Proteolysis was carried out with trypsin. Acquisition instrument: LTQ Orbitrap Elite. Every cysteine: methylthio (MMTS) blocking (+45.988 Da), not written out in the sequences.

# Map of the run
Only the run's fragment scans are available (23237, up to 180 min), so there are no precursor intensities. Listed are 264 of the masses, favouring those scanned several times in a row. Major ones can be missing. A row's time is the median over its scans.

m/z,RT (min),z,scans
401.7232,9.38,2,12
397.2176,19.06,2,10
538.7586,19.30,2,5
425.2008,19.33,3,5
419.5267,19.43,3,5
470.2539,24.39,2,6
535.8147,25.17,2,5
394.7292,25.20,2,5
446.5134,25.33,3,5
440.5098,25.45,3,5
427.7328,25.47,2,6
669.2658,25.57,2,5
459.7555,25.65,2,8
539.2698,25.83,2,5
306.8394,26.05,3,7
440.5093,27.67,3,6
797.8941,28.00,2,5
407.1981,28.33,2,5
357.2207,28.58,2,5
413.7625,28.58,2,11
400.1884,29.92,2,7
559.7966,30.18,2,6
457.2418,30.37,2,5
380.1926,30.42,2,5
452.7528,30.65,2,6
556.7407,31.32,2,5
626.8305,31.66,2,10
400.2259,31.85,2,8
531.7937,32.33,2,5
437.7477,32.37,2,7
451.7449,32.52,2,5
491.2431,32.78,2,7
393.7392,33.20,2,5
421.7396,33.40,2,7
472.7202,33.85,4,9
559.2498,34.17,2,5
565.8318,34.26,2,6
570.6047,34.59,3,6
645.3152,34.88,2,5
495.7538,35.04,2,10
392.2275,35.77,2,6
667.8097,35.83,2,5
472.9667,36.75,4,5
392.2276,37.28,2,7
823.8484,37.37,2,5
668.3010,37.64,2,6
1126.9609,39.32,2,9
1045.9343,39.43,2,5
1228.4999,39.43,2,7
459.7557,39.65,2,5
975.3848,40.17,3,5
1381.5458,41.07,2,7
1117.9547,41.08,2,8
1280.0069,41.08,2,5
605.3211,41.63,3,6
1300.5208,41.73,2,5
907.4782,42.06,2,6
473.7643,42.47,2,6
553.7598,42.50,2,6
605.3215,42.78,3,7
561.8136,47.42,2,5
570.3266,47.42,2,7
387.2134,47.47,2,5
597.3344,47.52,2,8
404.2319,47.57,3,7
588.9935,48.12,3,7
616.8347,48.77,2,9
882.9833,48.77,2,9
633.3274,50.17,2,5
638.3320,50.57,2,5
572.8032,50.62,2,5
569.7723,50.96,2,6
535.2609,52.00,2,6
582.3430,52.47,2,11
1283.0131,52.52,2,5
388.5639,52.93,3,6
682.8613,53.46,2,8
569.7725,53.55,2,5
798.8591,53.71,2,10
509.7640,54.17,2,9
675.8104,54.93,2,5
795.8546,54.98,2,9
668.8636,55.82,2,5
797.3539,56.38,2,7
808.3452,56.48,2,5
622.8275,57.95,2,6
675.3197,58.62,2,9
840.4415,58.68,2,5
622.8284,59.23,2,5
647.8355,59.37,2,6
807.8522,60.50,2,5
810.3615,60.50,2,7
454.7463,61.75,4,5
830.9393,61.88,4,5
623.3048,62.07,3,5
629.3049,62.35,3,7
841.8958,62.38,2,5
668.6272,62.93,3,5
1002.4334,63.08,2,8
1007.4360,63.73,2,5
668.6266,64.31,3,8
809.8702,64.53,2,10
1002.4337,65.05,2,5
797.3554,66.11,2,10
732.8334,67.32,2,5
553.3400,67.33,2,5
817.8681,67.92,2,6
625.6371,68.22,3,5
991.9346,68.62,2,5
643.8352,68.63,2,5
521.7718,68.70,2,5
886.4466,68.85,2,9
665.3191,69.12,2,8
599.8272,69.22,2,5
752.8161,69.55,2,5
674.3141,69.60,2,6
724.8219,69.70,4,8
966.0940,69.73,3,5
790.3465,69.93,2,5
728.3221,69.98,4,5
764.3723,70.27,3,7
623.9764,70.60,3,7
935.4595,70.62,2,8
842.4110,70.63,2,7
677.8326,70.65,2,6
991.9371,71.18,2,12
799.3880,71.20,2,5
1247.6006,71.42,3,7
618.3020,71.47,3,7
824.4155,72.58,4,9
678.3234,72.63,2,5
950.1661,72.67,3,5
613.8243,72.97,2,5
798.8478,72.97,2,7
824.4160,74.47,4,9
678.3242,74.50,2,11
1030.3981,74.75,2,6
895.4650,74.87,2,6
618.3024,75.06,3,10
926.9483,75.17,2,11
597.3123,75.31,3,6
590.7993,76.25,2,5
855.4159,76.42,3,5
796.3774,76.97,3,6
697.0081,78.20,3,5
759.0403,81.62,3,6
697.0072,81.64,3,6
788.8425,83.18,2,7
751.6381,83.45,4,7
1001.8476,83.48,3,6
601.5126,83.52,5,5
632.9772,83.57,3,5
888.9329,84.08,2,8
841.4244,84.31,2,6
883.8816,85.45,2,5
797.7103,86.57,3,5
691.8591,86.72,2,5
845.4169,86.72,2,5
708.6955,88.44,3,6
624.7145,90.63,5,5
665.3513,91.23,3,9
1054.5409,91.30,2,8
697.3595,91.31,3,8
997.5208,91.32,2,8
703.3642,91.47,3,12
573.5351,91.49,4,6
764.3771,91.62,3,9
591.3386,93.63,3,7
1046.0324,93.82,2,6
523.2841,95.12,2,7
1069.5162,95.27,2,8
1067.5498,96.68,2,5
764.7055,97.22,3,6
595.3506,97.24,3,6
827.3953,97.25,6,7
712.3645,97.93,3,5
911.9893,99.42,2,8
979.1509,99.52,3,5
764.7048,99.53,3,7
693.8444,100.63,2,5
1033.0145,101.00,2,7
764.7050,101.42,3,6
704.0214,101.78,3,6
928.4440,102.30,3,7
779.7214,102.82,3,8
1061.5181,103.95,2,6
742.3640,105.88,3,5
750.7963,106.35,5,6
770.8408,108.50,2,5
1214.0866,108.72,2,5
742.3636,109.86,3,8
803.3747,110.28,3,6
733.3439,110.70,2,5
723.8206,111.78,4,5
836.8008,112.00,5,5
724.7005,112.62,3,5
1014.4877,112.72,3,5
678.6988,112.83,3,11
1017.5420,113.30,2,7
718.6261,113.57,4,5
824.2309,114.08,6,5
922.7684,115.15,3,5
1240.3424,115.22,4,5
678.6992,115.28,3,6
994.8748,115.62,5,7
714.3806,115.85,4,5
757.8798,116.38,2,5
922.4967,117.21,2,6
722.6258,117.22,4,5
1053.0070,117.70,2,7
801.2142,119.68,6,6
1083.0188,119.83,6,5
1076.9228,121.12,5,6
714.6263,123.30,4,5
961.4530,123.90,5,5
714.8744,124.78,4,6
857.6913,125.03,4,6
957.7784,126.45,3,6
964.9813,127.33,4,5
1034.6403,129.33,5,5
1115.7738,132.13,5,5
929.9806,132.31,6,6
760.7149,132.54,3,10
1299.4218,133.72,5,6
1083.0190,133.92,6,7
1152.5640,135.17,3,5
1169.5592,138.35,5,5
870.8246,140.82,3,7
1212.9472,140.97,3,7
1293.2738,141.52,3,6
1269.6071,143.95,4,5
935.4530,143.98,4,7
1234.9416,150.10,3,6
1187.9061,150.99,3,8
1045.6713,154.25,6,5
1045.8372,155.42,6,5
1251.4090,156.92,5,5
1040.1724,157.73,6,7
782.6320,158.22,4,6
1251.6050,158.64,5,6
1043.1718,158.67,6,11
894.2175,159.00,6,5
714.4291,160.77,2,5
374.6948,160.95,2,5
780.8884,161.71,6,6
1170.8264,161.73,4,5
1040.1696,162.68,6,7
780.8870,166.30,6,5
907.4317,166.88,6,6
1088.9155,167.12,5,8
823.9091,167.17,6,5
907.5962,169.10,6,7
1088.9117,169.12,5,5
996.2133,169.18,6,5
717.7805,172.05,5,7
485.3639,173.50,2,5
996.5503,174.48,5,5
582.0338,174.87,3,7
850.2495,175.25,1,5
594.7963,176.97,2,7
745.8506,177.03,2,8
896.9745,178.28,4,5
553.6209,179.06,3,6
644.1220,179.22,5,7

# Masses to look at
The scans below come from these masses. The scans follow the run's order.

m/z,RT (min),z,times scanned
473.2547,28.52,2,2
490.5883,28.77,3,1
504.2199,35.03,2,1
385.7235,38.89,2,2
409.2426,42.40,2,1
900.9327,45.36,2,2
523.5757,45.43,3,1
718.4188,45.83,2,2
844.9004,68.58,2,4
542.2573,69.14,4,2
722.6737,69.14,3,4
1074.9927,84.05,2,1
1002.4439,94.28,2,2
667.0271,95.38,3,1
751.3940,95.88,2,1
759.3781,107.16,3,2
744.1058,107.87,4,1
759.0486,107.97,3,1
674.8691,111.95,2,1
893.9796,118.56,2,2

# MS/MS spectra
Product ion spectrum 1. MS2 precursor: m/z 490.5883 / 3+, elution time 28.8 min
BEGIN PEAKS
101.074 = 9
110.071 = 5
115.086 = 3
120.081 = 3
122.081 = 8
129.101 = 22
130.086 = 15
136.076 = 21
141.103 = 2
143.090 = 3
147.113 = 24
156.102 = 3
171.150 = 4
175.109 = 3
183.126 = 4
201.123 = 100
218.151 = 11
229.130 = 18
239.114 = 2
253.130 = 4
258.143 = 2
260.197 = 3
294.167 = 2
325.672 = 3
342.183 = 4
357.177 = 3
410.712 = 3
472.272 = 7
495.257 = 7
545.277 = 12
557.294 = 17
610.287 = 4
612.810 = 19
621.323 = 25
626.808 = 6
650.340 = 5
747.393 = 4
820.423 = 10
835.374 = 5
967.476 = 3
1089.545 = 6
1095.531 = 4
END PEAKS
Identified fragments:
* 147.11 = y1 +K
* 218.15 = y2 +A
* 495.26 = y4 +NY
* 610.29 = y5 +D
* 820.42 = y7 +PI
* 410.71 = y7 2+
* 557.29 = y9 2+ +HR
* 621.32 = y10 2+ +Q
* 357.18 = b3 +DIQ
* 650.34 = b5 +HR
* 325.67 = b5 2+
* 747.39 = b6 +P
* 1089.55 = b9 +IDN
* 545.28 = b9 2+
* 626.81 = b10 2+ +Y
* 129.10 = y1-H2O
* 130.09 = y1-NH3
* 612.81 = y10-NH3 2+
* 201.12 = a2
* 294.17 = int(HR)
* 110.07 = H immonium
* 136.08 = Y immonium
Candidate peptides:
1. DIQHRPIDNYAK	0.99

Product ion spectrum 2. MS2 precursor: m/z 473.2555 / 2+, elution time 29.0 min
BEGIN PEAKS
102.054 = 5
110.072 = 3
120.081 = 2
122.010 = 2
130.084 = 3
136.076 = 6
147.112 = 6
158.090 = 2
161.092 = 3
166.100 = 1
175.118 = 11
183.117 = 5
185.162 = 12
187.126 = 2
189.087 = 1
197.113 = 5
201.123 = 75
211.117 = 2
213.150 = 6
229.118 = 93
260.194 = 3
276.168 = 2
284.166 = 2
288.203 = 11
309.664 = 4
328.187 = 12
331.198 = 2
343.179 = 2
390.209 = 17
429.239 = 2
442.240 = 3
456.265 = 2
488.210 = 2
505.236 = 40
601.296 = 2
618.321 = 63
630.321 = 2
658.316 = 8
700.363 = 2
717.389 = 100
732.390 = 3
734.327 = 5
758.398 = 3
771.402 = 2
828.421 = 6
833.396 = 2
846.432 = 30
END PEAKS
Identified fragments:
* 175.12 = y1 +R
* 276.17 = y2 +T
* 390.21 = y3 +N
* 505.24 = y4 +D
* 618.32 = y5 +I
* 309.66 = y5 2+
* 717.39 = y6 +V
* 846.43 = y7 +E
* 229.12 = b2 +VE
* 328.19 = b3 +V
* 158.09 = y1-NH3
* 488.21 = y4-NH3
* 601.30 = y5-NH3
* 700.36 = y6-NH3
* 828.42 = y7-H2O
* 201.12 = a2
* 102.05 = E immonium
Candidate peptides:
1. VEVIDNTR	0.50
2. VEVLDNTR	0.50
The sequence fits with Ile and with Leu.

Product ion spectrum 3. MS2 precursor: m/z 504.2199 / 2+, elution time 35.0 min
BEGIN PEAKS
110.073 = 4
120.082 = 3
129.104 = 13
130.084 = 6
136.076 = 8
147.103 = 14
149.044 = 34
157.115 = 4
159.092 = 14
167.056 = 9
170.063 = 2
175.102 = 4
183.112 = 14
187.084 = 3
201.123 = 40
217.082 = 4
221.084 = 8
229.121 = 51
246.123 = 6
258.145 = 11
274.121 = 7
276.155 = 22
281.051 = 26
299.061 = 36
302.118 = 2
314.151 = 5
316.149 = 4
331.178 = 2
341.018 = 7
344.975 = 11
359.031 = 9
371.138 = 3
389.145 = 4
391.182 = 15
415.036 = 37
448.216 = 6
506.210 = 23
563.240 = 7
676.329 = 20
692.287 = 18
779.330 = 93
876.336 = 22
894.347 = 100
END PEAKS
Identified fragments:
* 276.16 = y2 +EK
* 391.18 = y3 +D
* 506.21 = y4 +D
* 692.29 = y5 +W
* 779.33 = y6 +S
* 894.35 = y7 +D
* 229.12 = b2 +ID
* 316.15 = b3 +S
* 129.10 = y1-H2O
* 258.15 = y2-H2O
* 876.34 = y7-H2O
* 201.12 = a2
* 246.12 = int(SW-CO)
* 274.12 = int(SW)
* 389.15 = int(DSW)
* 159.09 = W immonium
Candidate peptides:
1. IDSWDDEK	0.99

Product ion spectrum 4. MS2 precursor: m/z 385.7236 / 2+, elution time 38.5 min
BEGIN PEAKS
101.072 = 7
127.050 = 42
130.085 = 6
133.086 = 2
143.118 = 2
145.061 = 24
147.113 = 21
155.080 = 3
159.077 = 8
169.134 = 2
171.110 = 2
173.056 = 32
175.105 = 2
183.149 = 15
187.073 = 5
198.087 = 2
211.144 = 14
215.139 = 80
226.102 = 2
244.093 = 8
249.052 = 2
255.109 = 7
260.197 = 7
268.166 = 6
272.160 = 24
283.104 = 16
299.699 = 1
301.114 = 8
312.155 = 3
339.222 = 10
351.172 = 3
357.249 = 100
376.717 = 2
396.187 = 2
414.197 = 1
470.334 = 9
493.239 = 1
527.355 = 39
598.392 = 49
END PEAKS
Identified fragments:
* 147.11 = y1 +K
* 260.20 = y2 +I
* 357.25 = y3 +P
* 470.33 = y4 +I
* 527.36 = y5 +G
* 598.39 = y6 +A
* 299.70 = y6 2+
* 173.06 = b2 +GD
* 244.09 = b3 +A
* 301.11 = b4 +G
* 414.20 = b5 +I
* 130.09 = y1-NH3
* 283.10 = b4-H2O
* 396.19 = b5-H2O
* 493.24 = b6-H2O
* 145.06 = a2
* 376.72 = precursor-H2O 2+
* 159.08 = int(DA-CO)
* 183.15 = int(IP-CO)
* 187.07 = int(DA)
* 211.14 = int(IP)
* 268.17 = int(GIP)
Candidate peptides:
1. GDAGIPIK	0.99

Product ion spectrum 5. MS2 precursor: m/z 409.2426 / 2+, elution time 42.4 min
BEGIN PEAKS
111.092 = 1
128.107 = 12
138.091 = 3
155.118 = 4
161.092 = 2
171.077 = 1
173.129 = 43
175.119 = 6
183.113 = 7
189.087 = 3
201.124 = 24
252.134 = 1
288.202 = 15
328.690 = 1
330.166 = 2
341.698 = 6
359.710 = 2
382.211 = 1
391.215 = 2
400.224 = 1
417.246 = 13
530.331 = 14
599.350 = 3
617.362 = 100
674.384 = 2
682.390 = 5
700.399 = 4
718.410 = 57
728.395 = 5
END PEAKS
Identified fragments:
* 175.12 = y1 +R
* 288.20 = y2 +L
* 417.25 = y3 +E
* 530.33 = y4 +L
* 617.36 = y5 +S
* 718.41 = y6 +T
* 359.71 = y6 2+
* 201.12 = b2 +VT
* 599.35 = y5-H2O
* 700.40 = y6-H2O
* 183.11 = b2-H2O
* 173.13 = a2
* 161.09 = int(TS-CO)
* 171.08 = int(TS-H2O)
* 189.09 = int(TS)
* 330.17 = int(SLE)
Candidate peptides:
1. VTSLELR	0.50
2. VTSIELR	0.50
The sequence fits with Ile and with Leu.

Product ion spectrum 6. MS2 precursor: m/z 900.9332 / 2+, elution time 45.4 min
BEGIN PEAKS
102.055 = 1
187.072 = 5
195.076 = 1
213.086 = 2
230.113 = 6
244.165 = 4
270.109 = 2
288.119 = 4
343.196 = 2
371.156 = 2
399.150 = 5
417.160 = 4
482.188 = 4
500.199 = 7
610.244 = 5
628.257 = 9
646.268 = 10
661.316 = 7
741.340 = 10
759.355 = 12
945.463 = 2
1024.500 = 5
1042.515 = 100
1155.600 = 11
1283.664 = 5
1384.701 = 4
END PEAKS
Identified fragments:
* 244.17 = y2 +PK
* 661.32 = y6
* 945.46 = y9 +NAV
* 1042.52 = y10 +P
* 1155.60 = y11 +I
* 1283.66 = y12 +Q
* 1384.70 = y13 +T
* 288.12 = b3 +ETG
* 417.16 = b4 +E
* 646.27 = b6 +TQ
* 759.36 = b7 +I
* 1024.50 = y10-H2O
* 213.09 = b2-H2O
* 270.11 = b3-H2O
* 399.15 = b4-H2O
* 500.20 = b5-H2O
* 628.26 = b6-H2O
* 741.34 = b7-H2O
* 102.06 = a1
* 187.07 = int(GE)
* 230.11 = int(TQ)
* 343.20 = int(TQI)
Candidate peptides:
1. ETGETQIPNAVSDNTPK	0.99

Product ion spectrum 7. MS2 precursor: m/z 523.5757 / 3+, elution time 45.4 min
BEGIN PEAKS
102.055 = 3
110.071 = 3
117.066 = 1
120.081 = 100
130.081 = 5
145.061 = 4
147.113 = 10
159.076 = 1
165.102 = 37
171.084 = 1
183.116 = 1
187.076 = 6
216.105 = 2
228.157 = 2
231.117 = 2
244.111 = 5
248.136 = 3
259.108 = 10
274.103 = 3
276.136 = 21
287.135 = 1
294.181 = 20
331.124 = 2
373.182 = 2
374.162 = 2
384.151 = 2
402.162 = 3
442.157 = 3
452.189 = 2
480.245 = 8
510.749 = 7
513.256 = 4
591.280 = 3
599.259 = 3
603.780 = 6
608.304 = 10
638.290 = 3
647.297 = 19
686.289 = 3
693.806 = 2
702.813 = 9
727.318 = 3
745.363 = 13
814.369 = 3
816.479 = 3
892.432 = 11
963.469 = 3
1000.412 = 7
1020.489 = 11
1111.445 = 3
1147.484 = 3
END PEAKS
Identified fragments:
* 147.11 = y1 +K
* 294.18 = y2 +F
* 480.25 = y4 +GE
* 608.30 = y5 +Q
* 745.36 = y6 +H
* 373.18 = y6 2+
* 892.43 = y7 +F
* 963.47 = y8 +A
* 1020.49 = y9 +G
* 510.75 = y9 2+
* 603.78 = y11 2+ +GE
* 647.30 = y12 2+ +S
* 276.14 = b2 +FQ
* 591.28 = y5-NH3
* 638.29 = y12-H2O 2+
* 259.11 = b2-NH3
* 117.07 = int(SG-CO)
* 145.06 = int(SG)
* 274.10 = int(SGE)
* 331.12 = int(SGEG)
* 402.16 = int(QSGE)
* 452.19 = int(HQGE)
* 102.06 = E immonium
* 110.07 = H immonium
* 120.08 = F immonium
Candidate peptides:
1. FQSGEGAFHQGEFK	0.99

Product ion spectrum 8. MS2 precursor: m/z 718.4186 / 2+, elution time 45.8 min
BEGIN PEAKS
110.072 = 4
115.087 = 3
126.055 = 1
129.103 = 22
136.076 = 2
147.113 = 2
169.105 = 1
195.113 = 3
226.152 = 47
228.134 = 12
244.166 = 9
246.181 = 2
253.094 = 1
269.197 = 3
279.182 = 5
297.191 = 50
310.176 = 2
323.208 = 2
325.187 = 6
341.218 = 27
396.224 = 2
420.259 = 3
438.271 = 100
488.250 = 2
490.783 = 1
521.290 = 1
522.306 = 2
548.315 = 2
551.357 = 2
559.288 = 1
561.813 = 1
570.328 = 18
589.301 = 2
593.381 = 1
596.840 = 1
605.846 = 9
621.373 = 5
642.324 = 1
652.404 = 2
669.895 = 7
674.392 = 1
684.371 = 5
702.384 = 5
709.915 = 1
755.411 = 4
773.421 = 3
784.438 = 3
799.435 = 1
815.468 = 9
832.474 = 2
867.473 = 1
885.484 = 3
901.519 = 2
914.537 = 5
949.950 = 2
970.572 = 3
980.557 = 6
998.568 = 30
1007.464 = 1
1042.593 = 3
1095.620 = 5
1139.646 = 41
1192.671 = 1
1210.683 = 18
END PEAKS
Identified fragments:
* 147.11 = y1 +K
* 244.17 = y2 +P
* 341.22 = y3 +P
* 438.27 = y4 +P
* 551.36 = y5 +I
* 652.40 = y6 +T
* 815.47 = y7 +Y
* 914.54 = y8 +V
* 1042.59 = y9 +Q
* 1139.65 = y10 +P
* 570.33 = y10 2+
* 1210.68 = y11 +A
* 605.85 = y11 2+
* 669.90 = y12 2+ +K
* 297.19 = b3 +PKA
* 522.31 = b5 +PQ
* 621.37 = b6 +V
* 784.44 = b7 +Y
* 885.48 = b8 +T
* 998.57 = b9 +I
* 1095.62 = b10 +P
* 548.32 = b10 2+
* 1192.67 = b11 +P
* 596.84 = b11 2+
* 129.10 = y1-H2O
* 323.21 = y3-H2O
* 420.26 = y4-H2O
* 561.81 = y10-NH3 2+
* 279.18 = b3-H2O
* 867.47 = b8-H2O
* 980.56 = b9-H2O
* 490.78 = b9-H2O 2+
* 269.20 = a3
* 593.38 = a6
* 970.57 = a9
* 195.11 = int(PP)
* 228.13 = int(QV)
* 325.19 = int(PQV)
* 396.22 = int(APQV)
* 488.25 = int(PQVY)
* 589.30 = int(PQVYT)
* 702.38 = int(PQVYTI)
* 136.08 = Y immonium
Candidate peptides:
1. PKAPQVYTIPPPK	0.99

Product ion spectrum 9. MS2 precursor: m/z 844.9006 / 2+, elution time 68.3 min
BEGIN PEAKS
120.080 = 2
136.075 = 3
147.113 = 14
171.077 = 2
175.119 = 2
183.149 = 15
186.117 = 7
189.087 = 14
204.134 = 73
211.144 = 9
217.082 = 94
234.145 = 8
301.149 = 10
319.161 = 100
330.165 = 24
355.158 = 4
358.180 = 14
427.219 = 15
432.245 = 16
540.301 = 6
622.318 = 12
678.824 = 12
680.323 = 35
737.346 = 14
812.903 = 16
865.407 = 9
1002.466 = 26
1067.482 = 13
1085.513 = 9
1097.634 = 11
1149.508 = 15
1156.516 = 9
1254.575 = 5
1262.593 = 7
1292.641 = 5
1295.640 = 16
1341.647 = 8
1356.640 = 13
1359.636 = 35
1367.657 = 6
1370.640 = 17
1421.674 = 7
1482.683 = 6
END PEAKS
Identified fragments: nothing assigned
Candidate peptides: unassigned

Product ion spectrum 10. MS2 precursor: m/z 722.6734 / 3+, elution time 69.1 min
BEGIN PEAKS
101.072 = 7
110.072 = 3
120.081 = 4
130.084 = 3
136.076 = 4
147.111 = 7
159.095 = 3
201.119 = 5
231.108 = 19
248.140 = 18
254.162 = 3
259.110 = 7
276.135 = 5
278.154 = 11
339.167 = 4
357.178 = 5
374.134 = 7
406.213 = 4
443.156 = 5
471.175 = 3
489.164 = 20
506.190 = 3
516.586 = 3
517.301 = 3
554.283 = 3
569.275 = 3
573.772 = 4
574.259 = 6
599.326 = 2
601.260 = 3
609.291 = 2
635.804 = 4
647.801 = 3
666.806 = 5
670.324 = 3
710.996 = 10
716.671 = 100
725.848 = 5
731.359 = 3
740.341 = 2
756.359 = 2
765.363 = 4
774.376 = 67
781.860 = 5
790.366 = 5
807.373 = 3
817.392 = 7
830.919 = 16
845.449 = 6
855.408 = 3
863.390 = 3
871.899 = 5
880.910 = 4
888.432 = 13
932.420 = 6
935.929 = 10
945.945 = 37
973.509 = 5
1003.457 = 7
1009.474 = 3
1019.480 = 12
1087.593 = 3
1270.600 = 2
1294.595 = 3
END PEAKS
Identified fragments:
* 147.11 = y1 +K
* 278.15 = y2 +M
* 406.21 = y3 +Q
* 569.28 = y4 +Y
* 670.32 = y5 +T
* 817.39 = y6 +F
* 932.42 = y7 +D
* 1003.46 = y8 +A
* 1294.60 = y11 +PGH
* 647.80 = y11 2+
* 725.85 = y12 2+ +R
* 774.38 = y13 2+ +P
* 830.92 = y14 2+ +I
* 888.43 = y15 2+ +D
* 945.95 = y16 2+ +D
* 1019.48 = y17 2+ +F
* 276.14 = b2 +QF
* 506.19 = b4 +DD
* 880.91 = b15 2+
* 765.36 = y13-H2O 2+
* 259.11 = b2-NH3
* 374.13 = b3-NH3
* 489.16 = b4-NH3
* 601.26 = b5-H2O
* 855.41 = b7-NH3
* 1009.47 = b9-NH3
* 573.77 = b10-NH3 2+
* 609.29 = b11-NH3 2+
* 666.81 = b12-NH3 2+
* 740.34 = b13-NH3 2+
* 790.37 = b14-H2O 2+
* 871.90 = b15-H2O 2+
* 935.93 = b16-H2O 2+
* 101.07 = a1
* 248.14 = a2
* 716.67 = precursor-H2O 3+
* 254.16 = int(PR)
* 110.07 = H immonium
* 120.08 = F immonium
* 136.08 = Y immonium
Candidate peptides:
1. QFDDIPRPGHADFTYQMK	0.99

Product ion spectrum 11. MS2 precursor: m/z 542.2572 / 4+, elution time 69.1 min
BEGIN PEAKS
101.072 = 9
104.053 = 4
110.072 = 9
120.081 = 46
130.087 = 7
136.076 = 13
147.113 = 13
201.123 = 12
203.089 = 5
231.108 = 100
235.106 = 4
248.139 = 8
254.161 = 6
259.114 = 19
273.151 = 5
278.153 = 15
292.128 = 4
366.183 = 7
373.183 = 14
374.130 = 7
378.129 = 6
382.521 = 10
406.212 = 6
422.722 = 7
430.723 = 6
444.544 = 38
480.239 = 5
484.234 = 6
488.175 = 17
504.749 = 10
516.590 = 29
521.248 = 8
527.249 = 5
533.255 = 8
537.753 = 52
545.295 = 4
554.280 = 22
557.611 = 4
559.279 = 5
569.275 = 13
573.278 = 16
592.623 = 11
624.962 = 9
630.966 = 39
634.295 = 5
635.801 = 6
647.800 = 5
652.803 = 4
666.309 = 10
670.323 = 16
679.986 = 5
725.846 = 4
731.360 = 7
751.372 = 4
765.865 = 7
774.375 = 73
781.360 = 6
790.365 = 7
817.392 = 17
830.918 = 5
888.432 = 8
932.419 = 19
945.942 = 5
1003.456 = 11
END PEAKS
The same neutral mass as scan 10, in a different charge state and at about the same time. Shared peaks include that scan's y7, y8, y11 2+, y12 2+, y13 2+, y14 2+, y15 2+ and y16 2+.
Identified fragments:
* 147.11 = y1 +K
* 278.15 = y2 +M
* 406.21 = y3 +Q
* 569.28 = y4 +Y
* 670.32 = y5 +T
* 817.39 = y6 +F
* 932.42 = y7 +D
* 1003.46 = y8 +A
* 647.80 = y11 2+ +PGH
* 725.85 = y12 2+ +R
* 484.23 = y12 3+
* 774.38 = y13 2+ +P
* 516.59 = y13 3+
* 830.92 = y14 2+ +I
* 554.28 = y14 3+
* 888.43 = y15 2+ +D
* 592.62 = y15 3+
* 945.94 = y16 2+ +D
* 630.97 = y16 3+
* 679.99 = y17 3+ +F
* 533.26 = b14 3+
* 130.09 = y1-NH3
* 765.87 = y13-NH3 2+
* 488.18 = b4-H2O
* 504.75 = b9-H2O 2+
* 573.28 = b10-H2O 2+
* 666.31 = b12-H2O 2+
* 790.37 = b14-H2O 2+
* 101.07 = a1
* 248.14 = a2
* 537.75 = precursor-H2O 4+
* 254.16 = int(PR)
* 292.13 = int(YQ)
* 378.13 = int(FDD)
* 545.30 = int(PRPGH)
* 104.05 = M immonium
* 110.07 = H immonium
* 120.08 = F immonium
* 136.08 = Y immonium
Candidate peptides:
1. QFDDIPRPGHADFTYQMK	0.99

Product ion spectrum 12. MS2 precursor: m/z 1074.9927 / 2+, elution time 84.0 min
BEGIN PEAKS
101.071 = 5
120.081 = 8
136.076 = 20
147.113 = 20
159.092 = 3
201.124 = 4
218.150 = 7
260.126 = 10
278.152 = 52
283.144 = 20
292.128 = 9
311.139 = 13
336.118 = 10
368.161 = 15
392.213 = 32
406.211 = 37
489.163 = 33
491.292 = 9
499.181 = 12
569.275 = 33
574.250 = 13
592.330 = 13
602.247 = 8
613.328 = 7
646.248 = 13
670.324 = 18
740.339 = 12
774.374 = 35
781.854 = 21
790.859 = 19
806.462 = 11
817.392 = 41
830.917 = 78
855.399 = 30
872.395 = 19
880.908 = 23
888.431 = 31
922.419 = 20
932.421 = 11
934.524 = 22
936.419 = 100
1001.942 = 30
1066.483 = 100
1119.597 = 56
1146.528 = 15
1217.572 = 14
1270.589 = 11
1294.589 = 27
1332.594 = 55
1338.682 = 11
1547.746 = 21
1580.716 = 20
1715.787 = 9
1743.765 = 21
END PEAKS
Against scan 10, the neutral mass is about 17.03 Da lighter. Shared peaks include scan 10's y4, y5, y6, y7, y11, y13 2+, y14 2+ and y15 2+. Shifted by that mass, divided by the ion's charge: that scan's b4 to 489.16, b15 2+ to 872.40.
Identified fragments:
* 147.11 = y1 +K
* 278.15 = y2 +M
* 406.21 = y3 +Q
* 569.28 = y4 +Y
* 670.32 = y5 +T
* 817.39 = y6 +F
* 932.42 = y7 +D
* 1294.59 = y11
* 1547.75 = y13 +PR
* 774.37 = y13 2+
* 830.92 = y14 2+ +I
* 888.43 = y15 2+ +D
* 489.16 = b4
* 602.25 = b5 +I
* 855.40 = b7 +PR
* 1146.53 = b10 +PGH
* 1217.57 = b11 +A
* 1332.59 = b12 +D
* 740.34 = b13 2+ +F
* 1580.72 = b14 +T
* 790.86 = b14 2+
* 1743.77 = b15 +Y
* 872.40 = b15 2+
* 936.42 = b16 2+ +Q
* 1001.94 = b17 2+ +M
* 781.85 = b14-H2O 2+
* 574.25 = a5
* 1715.79 = a15
* 1066.48 = precursor-NH3 2+
* 292.13 = int(YQ)
* 101.07 = Q immonium
* 120.08 = F immonium
* 136.08 = Y immonium
Candidate peptides:
1. [Gln->pyro-Glu]-QFDDIPRPGHADFTYQMK	0.99

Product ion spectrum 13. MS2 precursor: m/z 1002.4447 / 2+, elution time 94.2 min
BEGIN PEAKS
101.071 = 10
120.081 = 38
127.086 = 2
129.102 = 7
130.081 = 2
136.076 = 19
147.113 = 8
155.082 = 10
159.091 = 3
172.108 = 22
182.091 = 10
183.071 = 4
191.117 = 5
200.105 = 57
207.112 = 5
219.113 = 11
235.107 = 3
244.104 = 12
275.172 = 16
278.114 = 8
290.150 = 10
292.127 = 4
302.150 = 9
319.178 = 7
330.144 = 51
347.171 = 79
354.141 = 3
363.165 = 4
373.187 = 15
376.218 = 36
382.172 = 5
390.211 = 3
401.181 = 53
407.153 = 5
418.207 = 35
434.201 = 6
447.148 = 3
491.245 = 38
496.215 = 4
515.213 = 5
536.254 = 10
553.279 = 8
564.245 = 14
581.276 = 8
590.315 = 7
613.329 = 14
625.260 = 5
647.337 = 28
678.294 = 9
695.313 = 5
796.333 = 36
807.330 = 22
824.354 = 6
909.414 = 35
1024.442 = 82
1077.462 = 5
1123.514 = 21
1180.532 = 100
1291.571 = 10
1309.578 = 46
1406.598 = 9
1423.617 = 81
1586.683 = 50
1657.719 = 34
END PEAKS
Identified fragments:
* 147.11 = y1 +K
* 275.17 = y3 +GA
* 376.22 = y4 +T
* 491.25 = y5 +D
* 590.32 = y6 +V
* 647.34 = y7 +G
* 796.33 = y8 +C
* 909.41 = y9 +L
* 1024.44 = y10 +D
* 1123.51 = y11 +V
* 1180.53 = y12 +G
* 1309.58 = y13 +E
* 1423.62 = y14 +N
* 1586.68 = y15 +Y
* 1657.72 = y16 +A
* 200.11 = b2 +QA
* 347.17 = b3 +F
* 418.21 = b4 +A
* 581.28 = b5 +Y
* 695.31 = b6 +N
* 824.35 = b7 +E
* 129.10 = y1-H2O
* 1291.57 = y13-H2O
* 1406.60 = y14-NH3
* 182.09 = b2-H2O
* 330.14 = b3-NH3
* 401.18 = b4-NH3
* 564.25 = b5-NH3
* 678.29 = b6-NH3
* 807.33 = b7-NH3
* 1077.46 = b10-H2O
* 101.07 = a1
* 172.11 = a2
* 319.18 = a3
* 390.21 = a4
* 553.28 = a5
* 191.12 = int(AF-CO)
* 207.11 = int(AY-CO)
* 219.11 = int(AF)
* 235.11 = int(AY)
* 278.11 = int(YN)
* 290.15 = int(AFA)
* 407.15 = int(YNE)
* 496.22 = int(FAYN)
* 120.08 = F immonium
* 136.08 = Y immonium
Candidate peptides:
1. QAFAYNEGVDLCGVDTGAK	0.99

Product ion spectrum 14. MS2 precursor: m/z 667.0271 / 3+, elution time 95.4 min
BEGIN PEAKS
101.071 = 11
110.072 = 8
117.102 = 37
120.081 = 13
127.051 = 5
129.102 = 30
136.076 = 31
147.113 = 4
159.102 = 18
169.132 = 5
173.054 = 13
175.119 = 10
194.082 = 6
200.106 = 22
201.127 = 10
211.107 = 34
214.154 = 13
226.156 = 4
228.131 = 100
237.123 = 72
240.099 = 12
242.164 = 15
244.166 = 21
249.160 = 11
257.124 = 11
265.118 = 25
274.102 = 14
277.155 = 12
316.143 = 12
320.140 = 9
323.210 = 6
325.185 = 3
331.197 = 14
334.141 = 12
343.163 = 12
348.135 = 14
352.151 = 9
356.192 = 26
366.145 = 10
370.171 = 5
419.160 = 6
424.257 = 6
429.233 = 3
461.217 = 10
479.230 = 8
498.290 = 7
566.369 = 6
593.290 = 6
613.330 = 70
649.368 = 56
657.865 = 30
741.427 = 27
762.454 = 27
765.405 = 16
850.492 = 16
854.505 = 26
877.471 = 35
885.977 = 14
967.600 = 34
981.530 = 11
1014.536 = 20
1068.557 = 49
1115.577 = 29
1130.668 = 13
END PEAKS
Identified fragments:
* 175.12 = y1 +R
* 649.37 = y5
* 325.19 = y5 2+
* 762.45 = y6 +I
* 877.47 = y7 +D
* 1014.54 = y8 +H
* 1115.58 = y9 +T
* 885.98 = y15 2+
* 228.13 = b2 +VQ
* 356.19 = b3 +Q
* 211.11 = b2-NH3
* 765.41 = b14-H2O 2+
* 429.23 = int(VTLD)
* 101.07 = Q immonium
* 110.07 = H immonium
* 136.08 = Y immonium
Candidate peptides:
1. VQQVTLDVTHDIPTYLR via the M+1 peak	0.99

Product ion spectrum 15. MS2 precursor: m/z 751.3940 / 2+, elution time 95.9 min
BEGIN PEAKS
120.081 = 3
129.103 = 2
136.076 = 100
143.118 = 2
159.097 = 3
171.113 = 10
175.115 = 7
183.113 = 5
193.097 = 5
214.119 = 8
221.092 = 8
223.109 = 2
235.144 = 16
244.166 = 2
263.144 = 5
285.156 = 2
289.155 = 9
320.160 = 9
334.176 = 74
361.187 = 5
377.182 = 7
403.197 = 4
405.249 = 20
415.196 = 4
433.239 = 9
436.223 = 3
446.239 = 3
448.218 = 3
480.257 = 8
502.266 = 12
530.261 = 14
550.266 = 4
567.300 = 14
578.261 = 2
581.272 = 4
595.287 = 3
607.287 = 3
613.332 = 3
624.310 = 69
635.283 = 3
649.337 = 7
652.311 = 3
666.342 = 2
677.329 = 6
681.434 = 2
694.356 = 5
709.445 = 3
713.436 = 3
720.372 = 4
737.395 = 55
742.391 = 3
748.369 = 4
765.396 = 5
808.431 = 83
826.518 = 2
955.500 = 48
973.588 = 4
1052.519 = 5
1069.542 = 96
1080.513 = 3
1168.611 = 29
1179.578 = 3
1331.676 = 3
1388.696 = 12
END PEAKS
Identified fragments:
* 480.26 = y4
* 624.31 = y6 +GS
* 737.40 = y7 +L
* 808.43 = y8 +A
* 955.50 = y9 +F
* 1069.54 = y10 +N
* 1168.61 = y11 +V
* 1331.68 = y12 +Y
* 666.34 = y12 2+
* 1388.70 = y13 +G
* 171.11 = b2 +IG
* 334.18 = b3 +Y
* 694.36 = b6 +VNF
* 765.40 = b7 +A
* 550.27 = y5-NH3
* 607.29 = y6-NH3
* 720.37 = y7-NH3
* 1052.52 = y10-NH3
* 530.26 = b5-NH3
* 677.33 = b6-NH3
* 748.37 = b7-NH3
* 143.12 = a2
* 742.39 = precursor-H2O 2+
* 193.10 = int(GY-CO)
* 214.12 = int(VN)
* 221.09 = int(GY)
* 320.16 = int(GYV)
* 361.19 = int(VNF)
* 377.18 = int(YVN)
* 446.24 = int(NFAL)
* 120.08 = F immonium
* 136.08 = Y immonium
Candidate peptides:
1. IGYVNFALGSGTFR	0.99

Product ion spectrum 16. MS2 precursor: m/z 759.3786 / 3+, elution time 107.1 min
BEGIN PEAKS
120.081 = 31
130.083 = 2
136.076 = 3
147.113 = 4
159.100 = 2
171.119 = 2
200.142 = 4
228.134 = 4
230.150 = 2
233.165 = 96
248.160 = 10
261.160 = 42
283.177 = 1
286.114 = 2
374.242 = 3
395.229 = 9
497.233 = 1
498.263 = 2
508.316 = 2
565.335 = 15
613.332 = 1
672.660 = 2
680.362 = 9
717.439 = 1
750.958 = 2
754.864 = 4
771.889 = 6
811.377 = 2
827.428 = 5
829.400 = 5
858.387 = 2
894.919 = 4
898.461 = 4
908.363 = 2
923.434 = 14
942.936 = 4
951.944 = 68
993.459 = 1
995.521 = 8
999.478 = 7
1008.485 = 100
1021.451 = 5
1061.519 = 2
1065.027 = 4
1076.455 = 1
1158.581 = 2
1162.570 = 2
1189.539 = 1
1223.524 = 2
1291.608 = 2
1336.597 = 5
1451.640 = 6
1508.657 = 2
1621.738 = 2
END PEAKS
Identified fragments:
* 147.11 = y1 +K
* 248.16 = y2 +T
* 395.23 = y3 +F
* 508.32 = y4 +I
* 565.34 = y5 +G
* 680.36 = y6 +N[Deamidated]
* 827.43 = y7 +F
* 898.46 = y8 +A
* 995.52 = y9 +P
* 498.26 = y9 2+
* 1158.58 = y10 +Y
* 771.89 = y13 2+ +NNR
* 829.40 = y14 2+ +D
* 894.92 = y15 2+ +M
* 923.43 = y16 2+ +G
* 951.94 = y17 2+ +G
* 1008.49 = y18 2+ +L
* 672.66 = y18 3+
* 1065.03 = y19 2+ +I
* 261.16 = b2 +FI
* 374.24 = b3 +L
* 230.15 = y2-H2O
* 942.94 = y17-H2O 2+
* 999.48 = y18-H2O 2+
* 233.17 = a2
* 228.13 = int(LGG)
* 120.08 = F immonium
* 136.08 = Y immonium
Candidate peptides:
1. FILGGMDNNRYPAFN[Deamidated]GIFTK	0.99

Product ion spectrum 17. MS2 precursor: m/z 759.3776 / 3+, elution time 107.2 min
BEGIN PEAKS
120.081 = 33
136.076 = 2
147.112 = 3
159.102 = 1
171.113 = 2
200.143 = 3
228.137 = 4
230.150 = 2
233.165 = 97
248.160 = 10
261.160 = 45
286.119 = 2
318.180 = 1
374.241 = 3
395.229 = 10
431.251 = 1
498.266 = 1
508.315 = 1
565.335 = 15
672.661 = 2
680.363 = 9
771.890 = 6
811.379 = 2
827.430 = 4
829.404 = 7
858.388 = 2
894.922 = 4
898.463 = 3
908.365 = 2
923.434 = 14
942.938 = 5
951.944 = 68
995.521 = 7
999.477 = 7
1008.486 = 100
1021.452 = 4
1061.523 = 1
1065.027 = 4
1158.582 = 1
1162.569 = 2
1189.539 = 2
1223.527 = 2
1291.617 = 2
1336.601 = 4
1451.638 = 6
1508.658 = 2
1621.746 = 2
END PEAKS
Same precursor as scan 16 and at about the same time. The peaks in common include that scan's y13 2+, y14 2+, y15 2+, y16 2+, y17 2+, y18 2+, y18 3+ and y19 2+.
Identified fragments:
* 147.11 = y1 +K
* 248.16 = y2 +T
* 395.23 = y3 +F
* 508.32 = y4 +I
* 565.34 = y5 +G
* 680.36 = y6 +N[Deamidated]
* 827.43 = y7 +F
* 898.46 = y8 +A
* 995.52 = y9 +P
* 498.27 = y9 2+
* 1158.58 = y10 +Y
* 771.89 = y13 2+ +NNR
* 829.40 = y14 2+ +D
* 894.92 = y15 2+ +M
* 923.43 = y16 2+ +G
* 951.94 = y17 2+ +G
* 1008.49 = y18 2+ +L
* 672.66 = y18 3+
* 1065.03 = y19 2+ +I
* 261.16 = b2 +FI
* 374.24 = b3 +L
* 230.15 = y2-H2O
* 942.94 = y17-H2O 2+
* 999.48 = y18-H2O 2+
* 233.17 = a2
* 171.11 = int(LG)
* 318.18 = int(GIF)
* 120.08 = F immonium
* 136.08 = Y immonium
Candidate peptides:
1. FILGGMDNNRYPAFN[Deamidated]GIFTK	0.99

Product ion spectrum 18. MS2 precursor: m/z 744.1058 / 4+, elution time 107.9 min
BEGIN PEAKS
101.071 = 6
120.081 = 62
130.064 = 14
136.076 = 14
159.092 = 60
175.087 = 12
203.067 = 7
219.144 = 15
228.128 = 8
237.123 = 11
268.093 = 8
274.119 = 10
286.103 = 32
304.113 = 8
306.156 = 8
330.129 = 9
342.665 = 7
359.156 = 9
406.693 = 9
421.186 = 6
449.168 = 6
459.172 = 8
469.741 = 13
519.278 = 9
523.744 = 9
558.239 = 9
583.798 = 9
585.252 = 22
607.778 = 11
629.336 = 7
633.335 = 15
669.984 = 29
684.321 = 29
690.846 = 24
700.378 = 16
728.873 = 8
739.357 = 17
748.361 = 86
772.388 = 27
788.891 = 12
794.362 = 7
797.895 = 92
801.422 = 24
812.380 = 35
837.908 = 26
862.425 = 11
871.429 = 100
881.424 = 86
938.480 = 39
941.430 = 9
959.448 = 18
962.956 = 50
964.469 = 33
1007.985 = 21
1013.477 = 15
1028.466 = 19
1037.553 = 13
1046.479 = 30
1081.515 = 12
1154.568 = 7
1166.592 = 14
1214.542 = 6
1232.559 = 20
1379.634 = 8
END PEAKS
Identified fragments:
* 629.34 = y5
* 700.38 = y6 +A
* 801.42 = y7 +T
* 938.48 = y8 +H
* 469.74 = y8 2+
* 1037.55 = y9 +V
* 519.28 = y9 2+
* 1166.59 = y10 +E
* 583.80 = y10 2+
* 633.34 = y11 2+ +V
* 690.85 = y12 2+ +D
* 748.36 = y13 2+ +D
* 797.90 = y14 2+ +V
* 871.43 = y15 2+ +F
* 964.47 = y16 2+ +W
* 1007.99 = y17 2+ +S
* 1081.52 = y18 2+ +F
* 359.16 = b3 +KDD
* 585.25 = b5 +PE
* 684.32 = b6 +V
* 342.67 = b6 2+
* 812.38 = b7 +Q
* 406.69 = b7 2+
* 959.45 = b8 +F
* 1046.48 = b9 +S
* 523.74 = b9 2+
* 1232.56 = b10 +W
* 1379.63 = b11 +F
* 739.36 = y13-H2O 2+
* 788.89 = y14-H2O 2+
* 862.43 = y15-H2O 2+
* 794.36 = b7-H2O
* 941.43 = b8-H2O
* 1028.47 = b9-H2O
* 1214.54 = b10-H2O
* 607.78 = b10-H2O 2+
* 274.12 = int(SW)
* 330.13 = int(VDD)
* 421.19 = int(FSW)
* 459.17 = int(DDVE)
* 101.07 = Q immonium
* 120.08 = F immonium
* 159.09 = W immonium
Candidate peptides:
1. KDDPEVQFSWFVDDVEVHTAQTQPR	0.99

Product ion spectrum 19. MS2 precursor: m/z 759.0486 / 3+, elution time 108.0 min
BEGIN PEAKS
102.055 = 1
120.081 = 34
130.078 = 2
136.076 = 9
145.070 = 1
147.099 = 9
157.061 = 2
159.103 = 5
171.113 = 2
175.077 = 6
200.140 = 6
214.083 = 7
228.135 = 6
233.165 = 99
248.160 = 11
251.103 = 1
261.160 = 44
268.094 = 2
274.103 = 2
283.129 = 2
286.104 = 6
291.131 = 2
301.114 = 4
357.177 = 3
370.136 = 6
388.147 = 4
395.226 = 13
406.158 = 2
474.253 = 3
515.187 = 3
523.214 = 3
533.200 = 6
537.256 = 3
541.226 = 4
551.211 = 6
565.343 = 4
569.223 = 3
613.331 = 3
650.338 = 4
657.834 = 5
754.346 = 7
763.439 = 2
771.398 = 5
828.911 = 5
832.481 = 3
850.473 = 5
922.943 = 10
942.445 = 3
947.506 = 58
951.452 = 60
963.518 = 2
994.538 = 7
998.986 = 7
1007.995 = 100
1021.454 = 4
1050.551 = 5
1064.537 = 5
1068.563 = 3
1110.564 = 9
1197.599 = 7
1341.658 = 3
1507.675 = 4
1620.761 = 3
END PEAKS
Compared with scan 17, the neutral mass is about 0.99 Da lighter. The peaks in common include that scan's b2, y2 and y3. Moved by the same mass, divided by the ion's charge: that scan's y9 to 994.54, y13 2+ to 771.40, y14 2+ to 828.91, y16 2+ to 922.94, y17 2+ to 951.45.
Identified fragments:
* 248.16 = y2 +TK
* 395.23 = y3 +F
* 994.54 = y9
* 771.40 = y13 2+
* 828.91 = y14 2+ +D
* 922.94 = y16 2+ +GM
* 951.45 = y17 2+ +G
* 1008.00 = y18 2+ +L
* 1064.54 = y19 2+ +I
* 261.16 = b2 +FI
* 942.45 = y17-H2O 2+
* 998.99 = y18-H2O 2+
* 233.17 = a2
* 171.11 = int(LG)
* 228.14 = int(LGG)
* 120.08 = F immonium
* 136.08 = Y immonium
Candidate peptides:
1. FILGGMDNNRYPAFNGIFTK	0.99

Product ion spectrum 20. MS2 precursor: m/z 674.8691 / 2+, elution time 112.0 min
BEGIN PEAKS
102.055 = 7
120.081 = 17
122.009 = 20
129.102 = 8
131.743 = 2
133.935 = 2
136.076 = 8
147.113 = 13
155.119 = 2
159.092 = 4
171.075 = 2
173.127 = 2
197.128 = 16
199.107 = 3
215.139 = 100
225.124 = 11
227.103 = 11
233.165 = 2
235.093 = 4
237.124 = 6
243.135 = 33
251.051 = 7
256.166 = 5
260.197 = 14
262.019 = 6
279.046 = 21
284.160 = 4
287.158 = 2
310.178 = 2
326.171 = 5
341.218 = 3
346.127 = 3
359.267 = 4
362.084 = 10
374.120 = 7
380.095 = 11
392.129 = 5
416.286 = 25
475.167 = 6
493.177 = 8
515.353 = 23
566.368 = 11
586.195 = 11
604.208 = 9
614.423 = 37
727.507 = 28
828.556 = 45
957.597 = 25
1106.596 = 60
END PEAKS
Identified fragments:
* 147.11 = y1 +K
* 260.20 = y2 +I
* 359.27 = y3 +V
* 416.29 = y4 +G
* 515.35 = y5 +V
* 614.42 = y6 +V
* 727.51 = y7 +L
* 828.56 = y8 +T
* 957.60 = y9 +E
* 1106.60 = y10 +C
* 243.14 = b2 +EL
* 392.13 = b3 +C
* 129.10 = y1-H2O
* 225.12 = b2-H2O
* 374.12 = b3-H2O
* 604.21 = b5-H2O
* 102.06 = a1
* 215.14 = a2
* 251.05 = int(CE-CO)
* 256.17 = int(VVG)
* 279.05 = int(CE)
* 362.08 = int(CET-H2O)
* 380.10 = int(CET)
* 493.18 = int(LCET)
Candidate peptides:
1. ELCETLVVGVIK	0.90

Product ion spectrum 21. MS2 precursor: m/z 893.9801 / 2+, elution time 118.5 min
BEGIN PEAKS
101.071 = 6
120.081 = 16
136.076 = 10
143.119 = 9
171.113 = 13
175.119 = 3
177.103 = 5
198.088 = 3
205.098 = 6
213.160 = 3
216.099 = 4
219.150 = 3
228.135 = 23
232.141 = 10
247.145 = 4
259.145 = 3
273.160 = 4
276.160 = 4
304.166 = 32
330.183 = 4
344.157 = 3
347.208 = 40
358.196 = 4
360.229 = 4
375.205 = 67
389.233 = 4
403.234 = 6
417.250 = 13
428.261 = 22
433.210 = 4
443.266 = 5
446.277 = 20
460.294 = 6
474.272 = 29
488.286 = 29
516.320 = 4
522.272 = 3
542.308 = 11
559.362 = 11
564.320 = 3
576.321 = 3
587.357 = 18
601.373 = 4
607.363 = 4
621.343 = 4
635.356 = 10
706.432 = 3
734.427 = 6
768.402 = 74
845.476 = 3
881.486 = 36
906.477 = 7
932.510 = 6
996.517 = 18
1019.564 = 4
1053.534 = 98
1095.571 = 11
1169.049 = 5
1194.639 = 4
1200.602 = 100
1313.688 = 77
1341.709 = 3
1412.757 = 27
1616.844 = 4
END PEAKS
Identified fragments:
* 175.12 = y1 +R
* 232.14 = y2 +G
* 428.26 = y4 +PV
* 542.31 = y5 +N
* 768.40 = y7 +PE
* 881.49 = y8 +L
* 996.52 = y9 +D
* 1053.53 = y10 +G
* 1200.60 = y11 +F
* 1313.69 = y12 +L
* 1412.76 = y13 +V
* 1616.84 = y15 +GF
* 171.11 = b2 +AV
* 228.14 = b3 +G
* 375.21 = b4 +F
* 474.27 = b5 +V
* 587.36 = b6 +L
* 734.43 = b7 +F
* 906.48 = b9 +GD
* 1019.56 = b10 +L
* 143.12 = a2
* 347.21 = a4
* 446.28 = a5
* 559.36 = a6
* 706.43 = a7
* 177.10 = int(GF-CO)
* 205.10 = int(GF)
* 213.16 = int(VL)
* 219.15 = int(FV-CO)
* 247.15 = int(FV)
* 304.17 = int(VGF)
* 360.23 = int(FVL)
* 403.23 = int(VGFV)
* 417.25 = int(GFVL)
* 433.21 = int(LFGD)
* 120.08 = F immonium
Candidate peptides:
1. AVGFVLFGDLPENPVGR	0.99

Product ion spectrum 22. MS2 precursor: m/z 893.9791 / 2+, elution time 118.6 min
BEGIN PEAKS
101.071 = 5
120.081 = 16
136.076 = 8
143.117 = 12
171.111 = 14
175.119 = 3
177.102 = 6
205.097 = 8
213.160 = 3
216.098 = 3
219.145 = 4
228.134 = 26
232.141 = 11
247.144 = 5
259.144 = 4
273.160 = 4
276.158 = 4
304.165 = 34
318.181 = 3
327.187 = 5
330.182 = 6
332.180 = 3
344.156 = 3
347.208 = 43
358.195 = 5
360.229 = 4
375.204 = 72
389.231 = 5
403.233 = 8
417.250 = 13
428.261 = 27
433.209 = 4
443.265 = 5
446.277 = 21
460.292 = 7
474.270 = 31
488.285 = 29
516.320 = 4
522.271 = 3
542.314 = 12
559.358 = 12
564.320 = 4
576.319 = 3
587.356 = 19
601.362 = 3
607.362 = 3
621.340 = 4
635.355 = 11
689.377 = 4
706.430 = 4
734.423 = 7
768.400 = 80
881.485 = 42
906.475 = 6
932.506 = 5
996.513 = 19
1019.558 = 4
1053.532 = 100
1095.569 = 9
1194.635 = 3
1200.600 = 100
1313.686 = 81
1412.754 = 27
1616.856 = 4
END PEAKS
The same precursor as scan 21 and at about the same time. Shared peaks include that scan's y7, y8, y9, y10, y11, y12, y13 and y15.
Identified fragments:
* 175.12 = y1 +R
* 232.14 = y2 +G
* 428.26 = y4 +PV
* 768.40 = y7 +PEN
* 881.49 = y8 +L
* 996.51 = y9 +D
* 1053.53 = y10 +G
* 1200.60 = y11 +F
* 1313.69 = y12 +L
* 1412.75 = y13 +V
* 1616.86 = y15 +GF
* 171.11 = b2 +AV
* 228.13 = b3 +G
* 375.20 = b4 +F
* 474.27 = b5 +V
* 587.36 = b6 +L
* 734.42 = b7 +F
* 906.48 = b9 +GD
* 1019.56 = b10 +L
* 143.12 = a2
* 347.21 = a4
* 446.28 = a5
* 559.36 = a6
* 706.43 = a7
* 177.10 = int(GF-CO)
* 205.10 = int(GF)
* 213.16 = int(VL)
* 247.14 = int(FV)
* 304.17 = int(VGF)
* 318.18 = int(LFG)
* 360.23 = int(FVL)
* 403.23 = int(VGFV)
* 417.25 = int(GFVL)
* 433.21 = int(LFGD)
* 120.08 = F immonium
Candidate peptides:
1. AVGFVLFGDLPENPVGR	0.99

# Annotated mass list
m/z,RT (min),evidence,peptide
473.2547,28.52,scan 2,VEVIDNTR (I or L uncertain)
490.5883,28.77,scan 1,DIQHRPIDNYAK
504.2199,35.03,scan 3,IDSWDDEK
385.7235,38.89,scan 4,GDAGIPIK
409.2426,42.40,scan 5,VTSLELR (I or L uncertain)
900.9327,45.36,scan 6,ETGETQIPNAVSDNTPK
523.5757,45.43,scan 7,FQSGEGAFHQGEFK
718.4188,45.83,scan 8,PKAPQVYTIPPPK
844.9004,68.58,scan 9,unassigned
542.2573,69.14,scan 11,QFDDIPRPGHADFTYQMK
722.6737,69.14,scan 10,QFDDIPRPGHADFTYQMK
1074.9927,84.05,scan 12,[Gln->pyro-Glu]-QFDDIPRPGHADFTYQMK
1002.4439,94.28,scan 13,QAFAYNEGVDLCGVDTGAK
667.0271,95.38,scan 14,VQQVTLDVTHDIPTYLR via the M+1 peak
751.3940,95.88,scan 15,IGYVNFALGSGTFR
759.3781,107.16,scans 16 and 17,FILGGMDNNRYPAFN[Deamidated]GIFTK
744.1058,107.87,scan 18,KDDPEVQFSWFVDDVEVHTAQTQPR
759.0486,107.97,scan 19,FILGGMDNNRYPAFNGIFTK
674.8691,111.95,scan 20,ELCETLVVGVIK
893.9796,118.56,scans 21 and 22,AVGFVLFGDLPENPVGR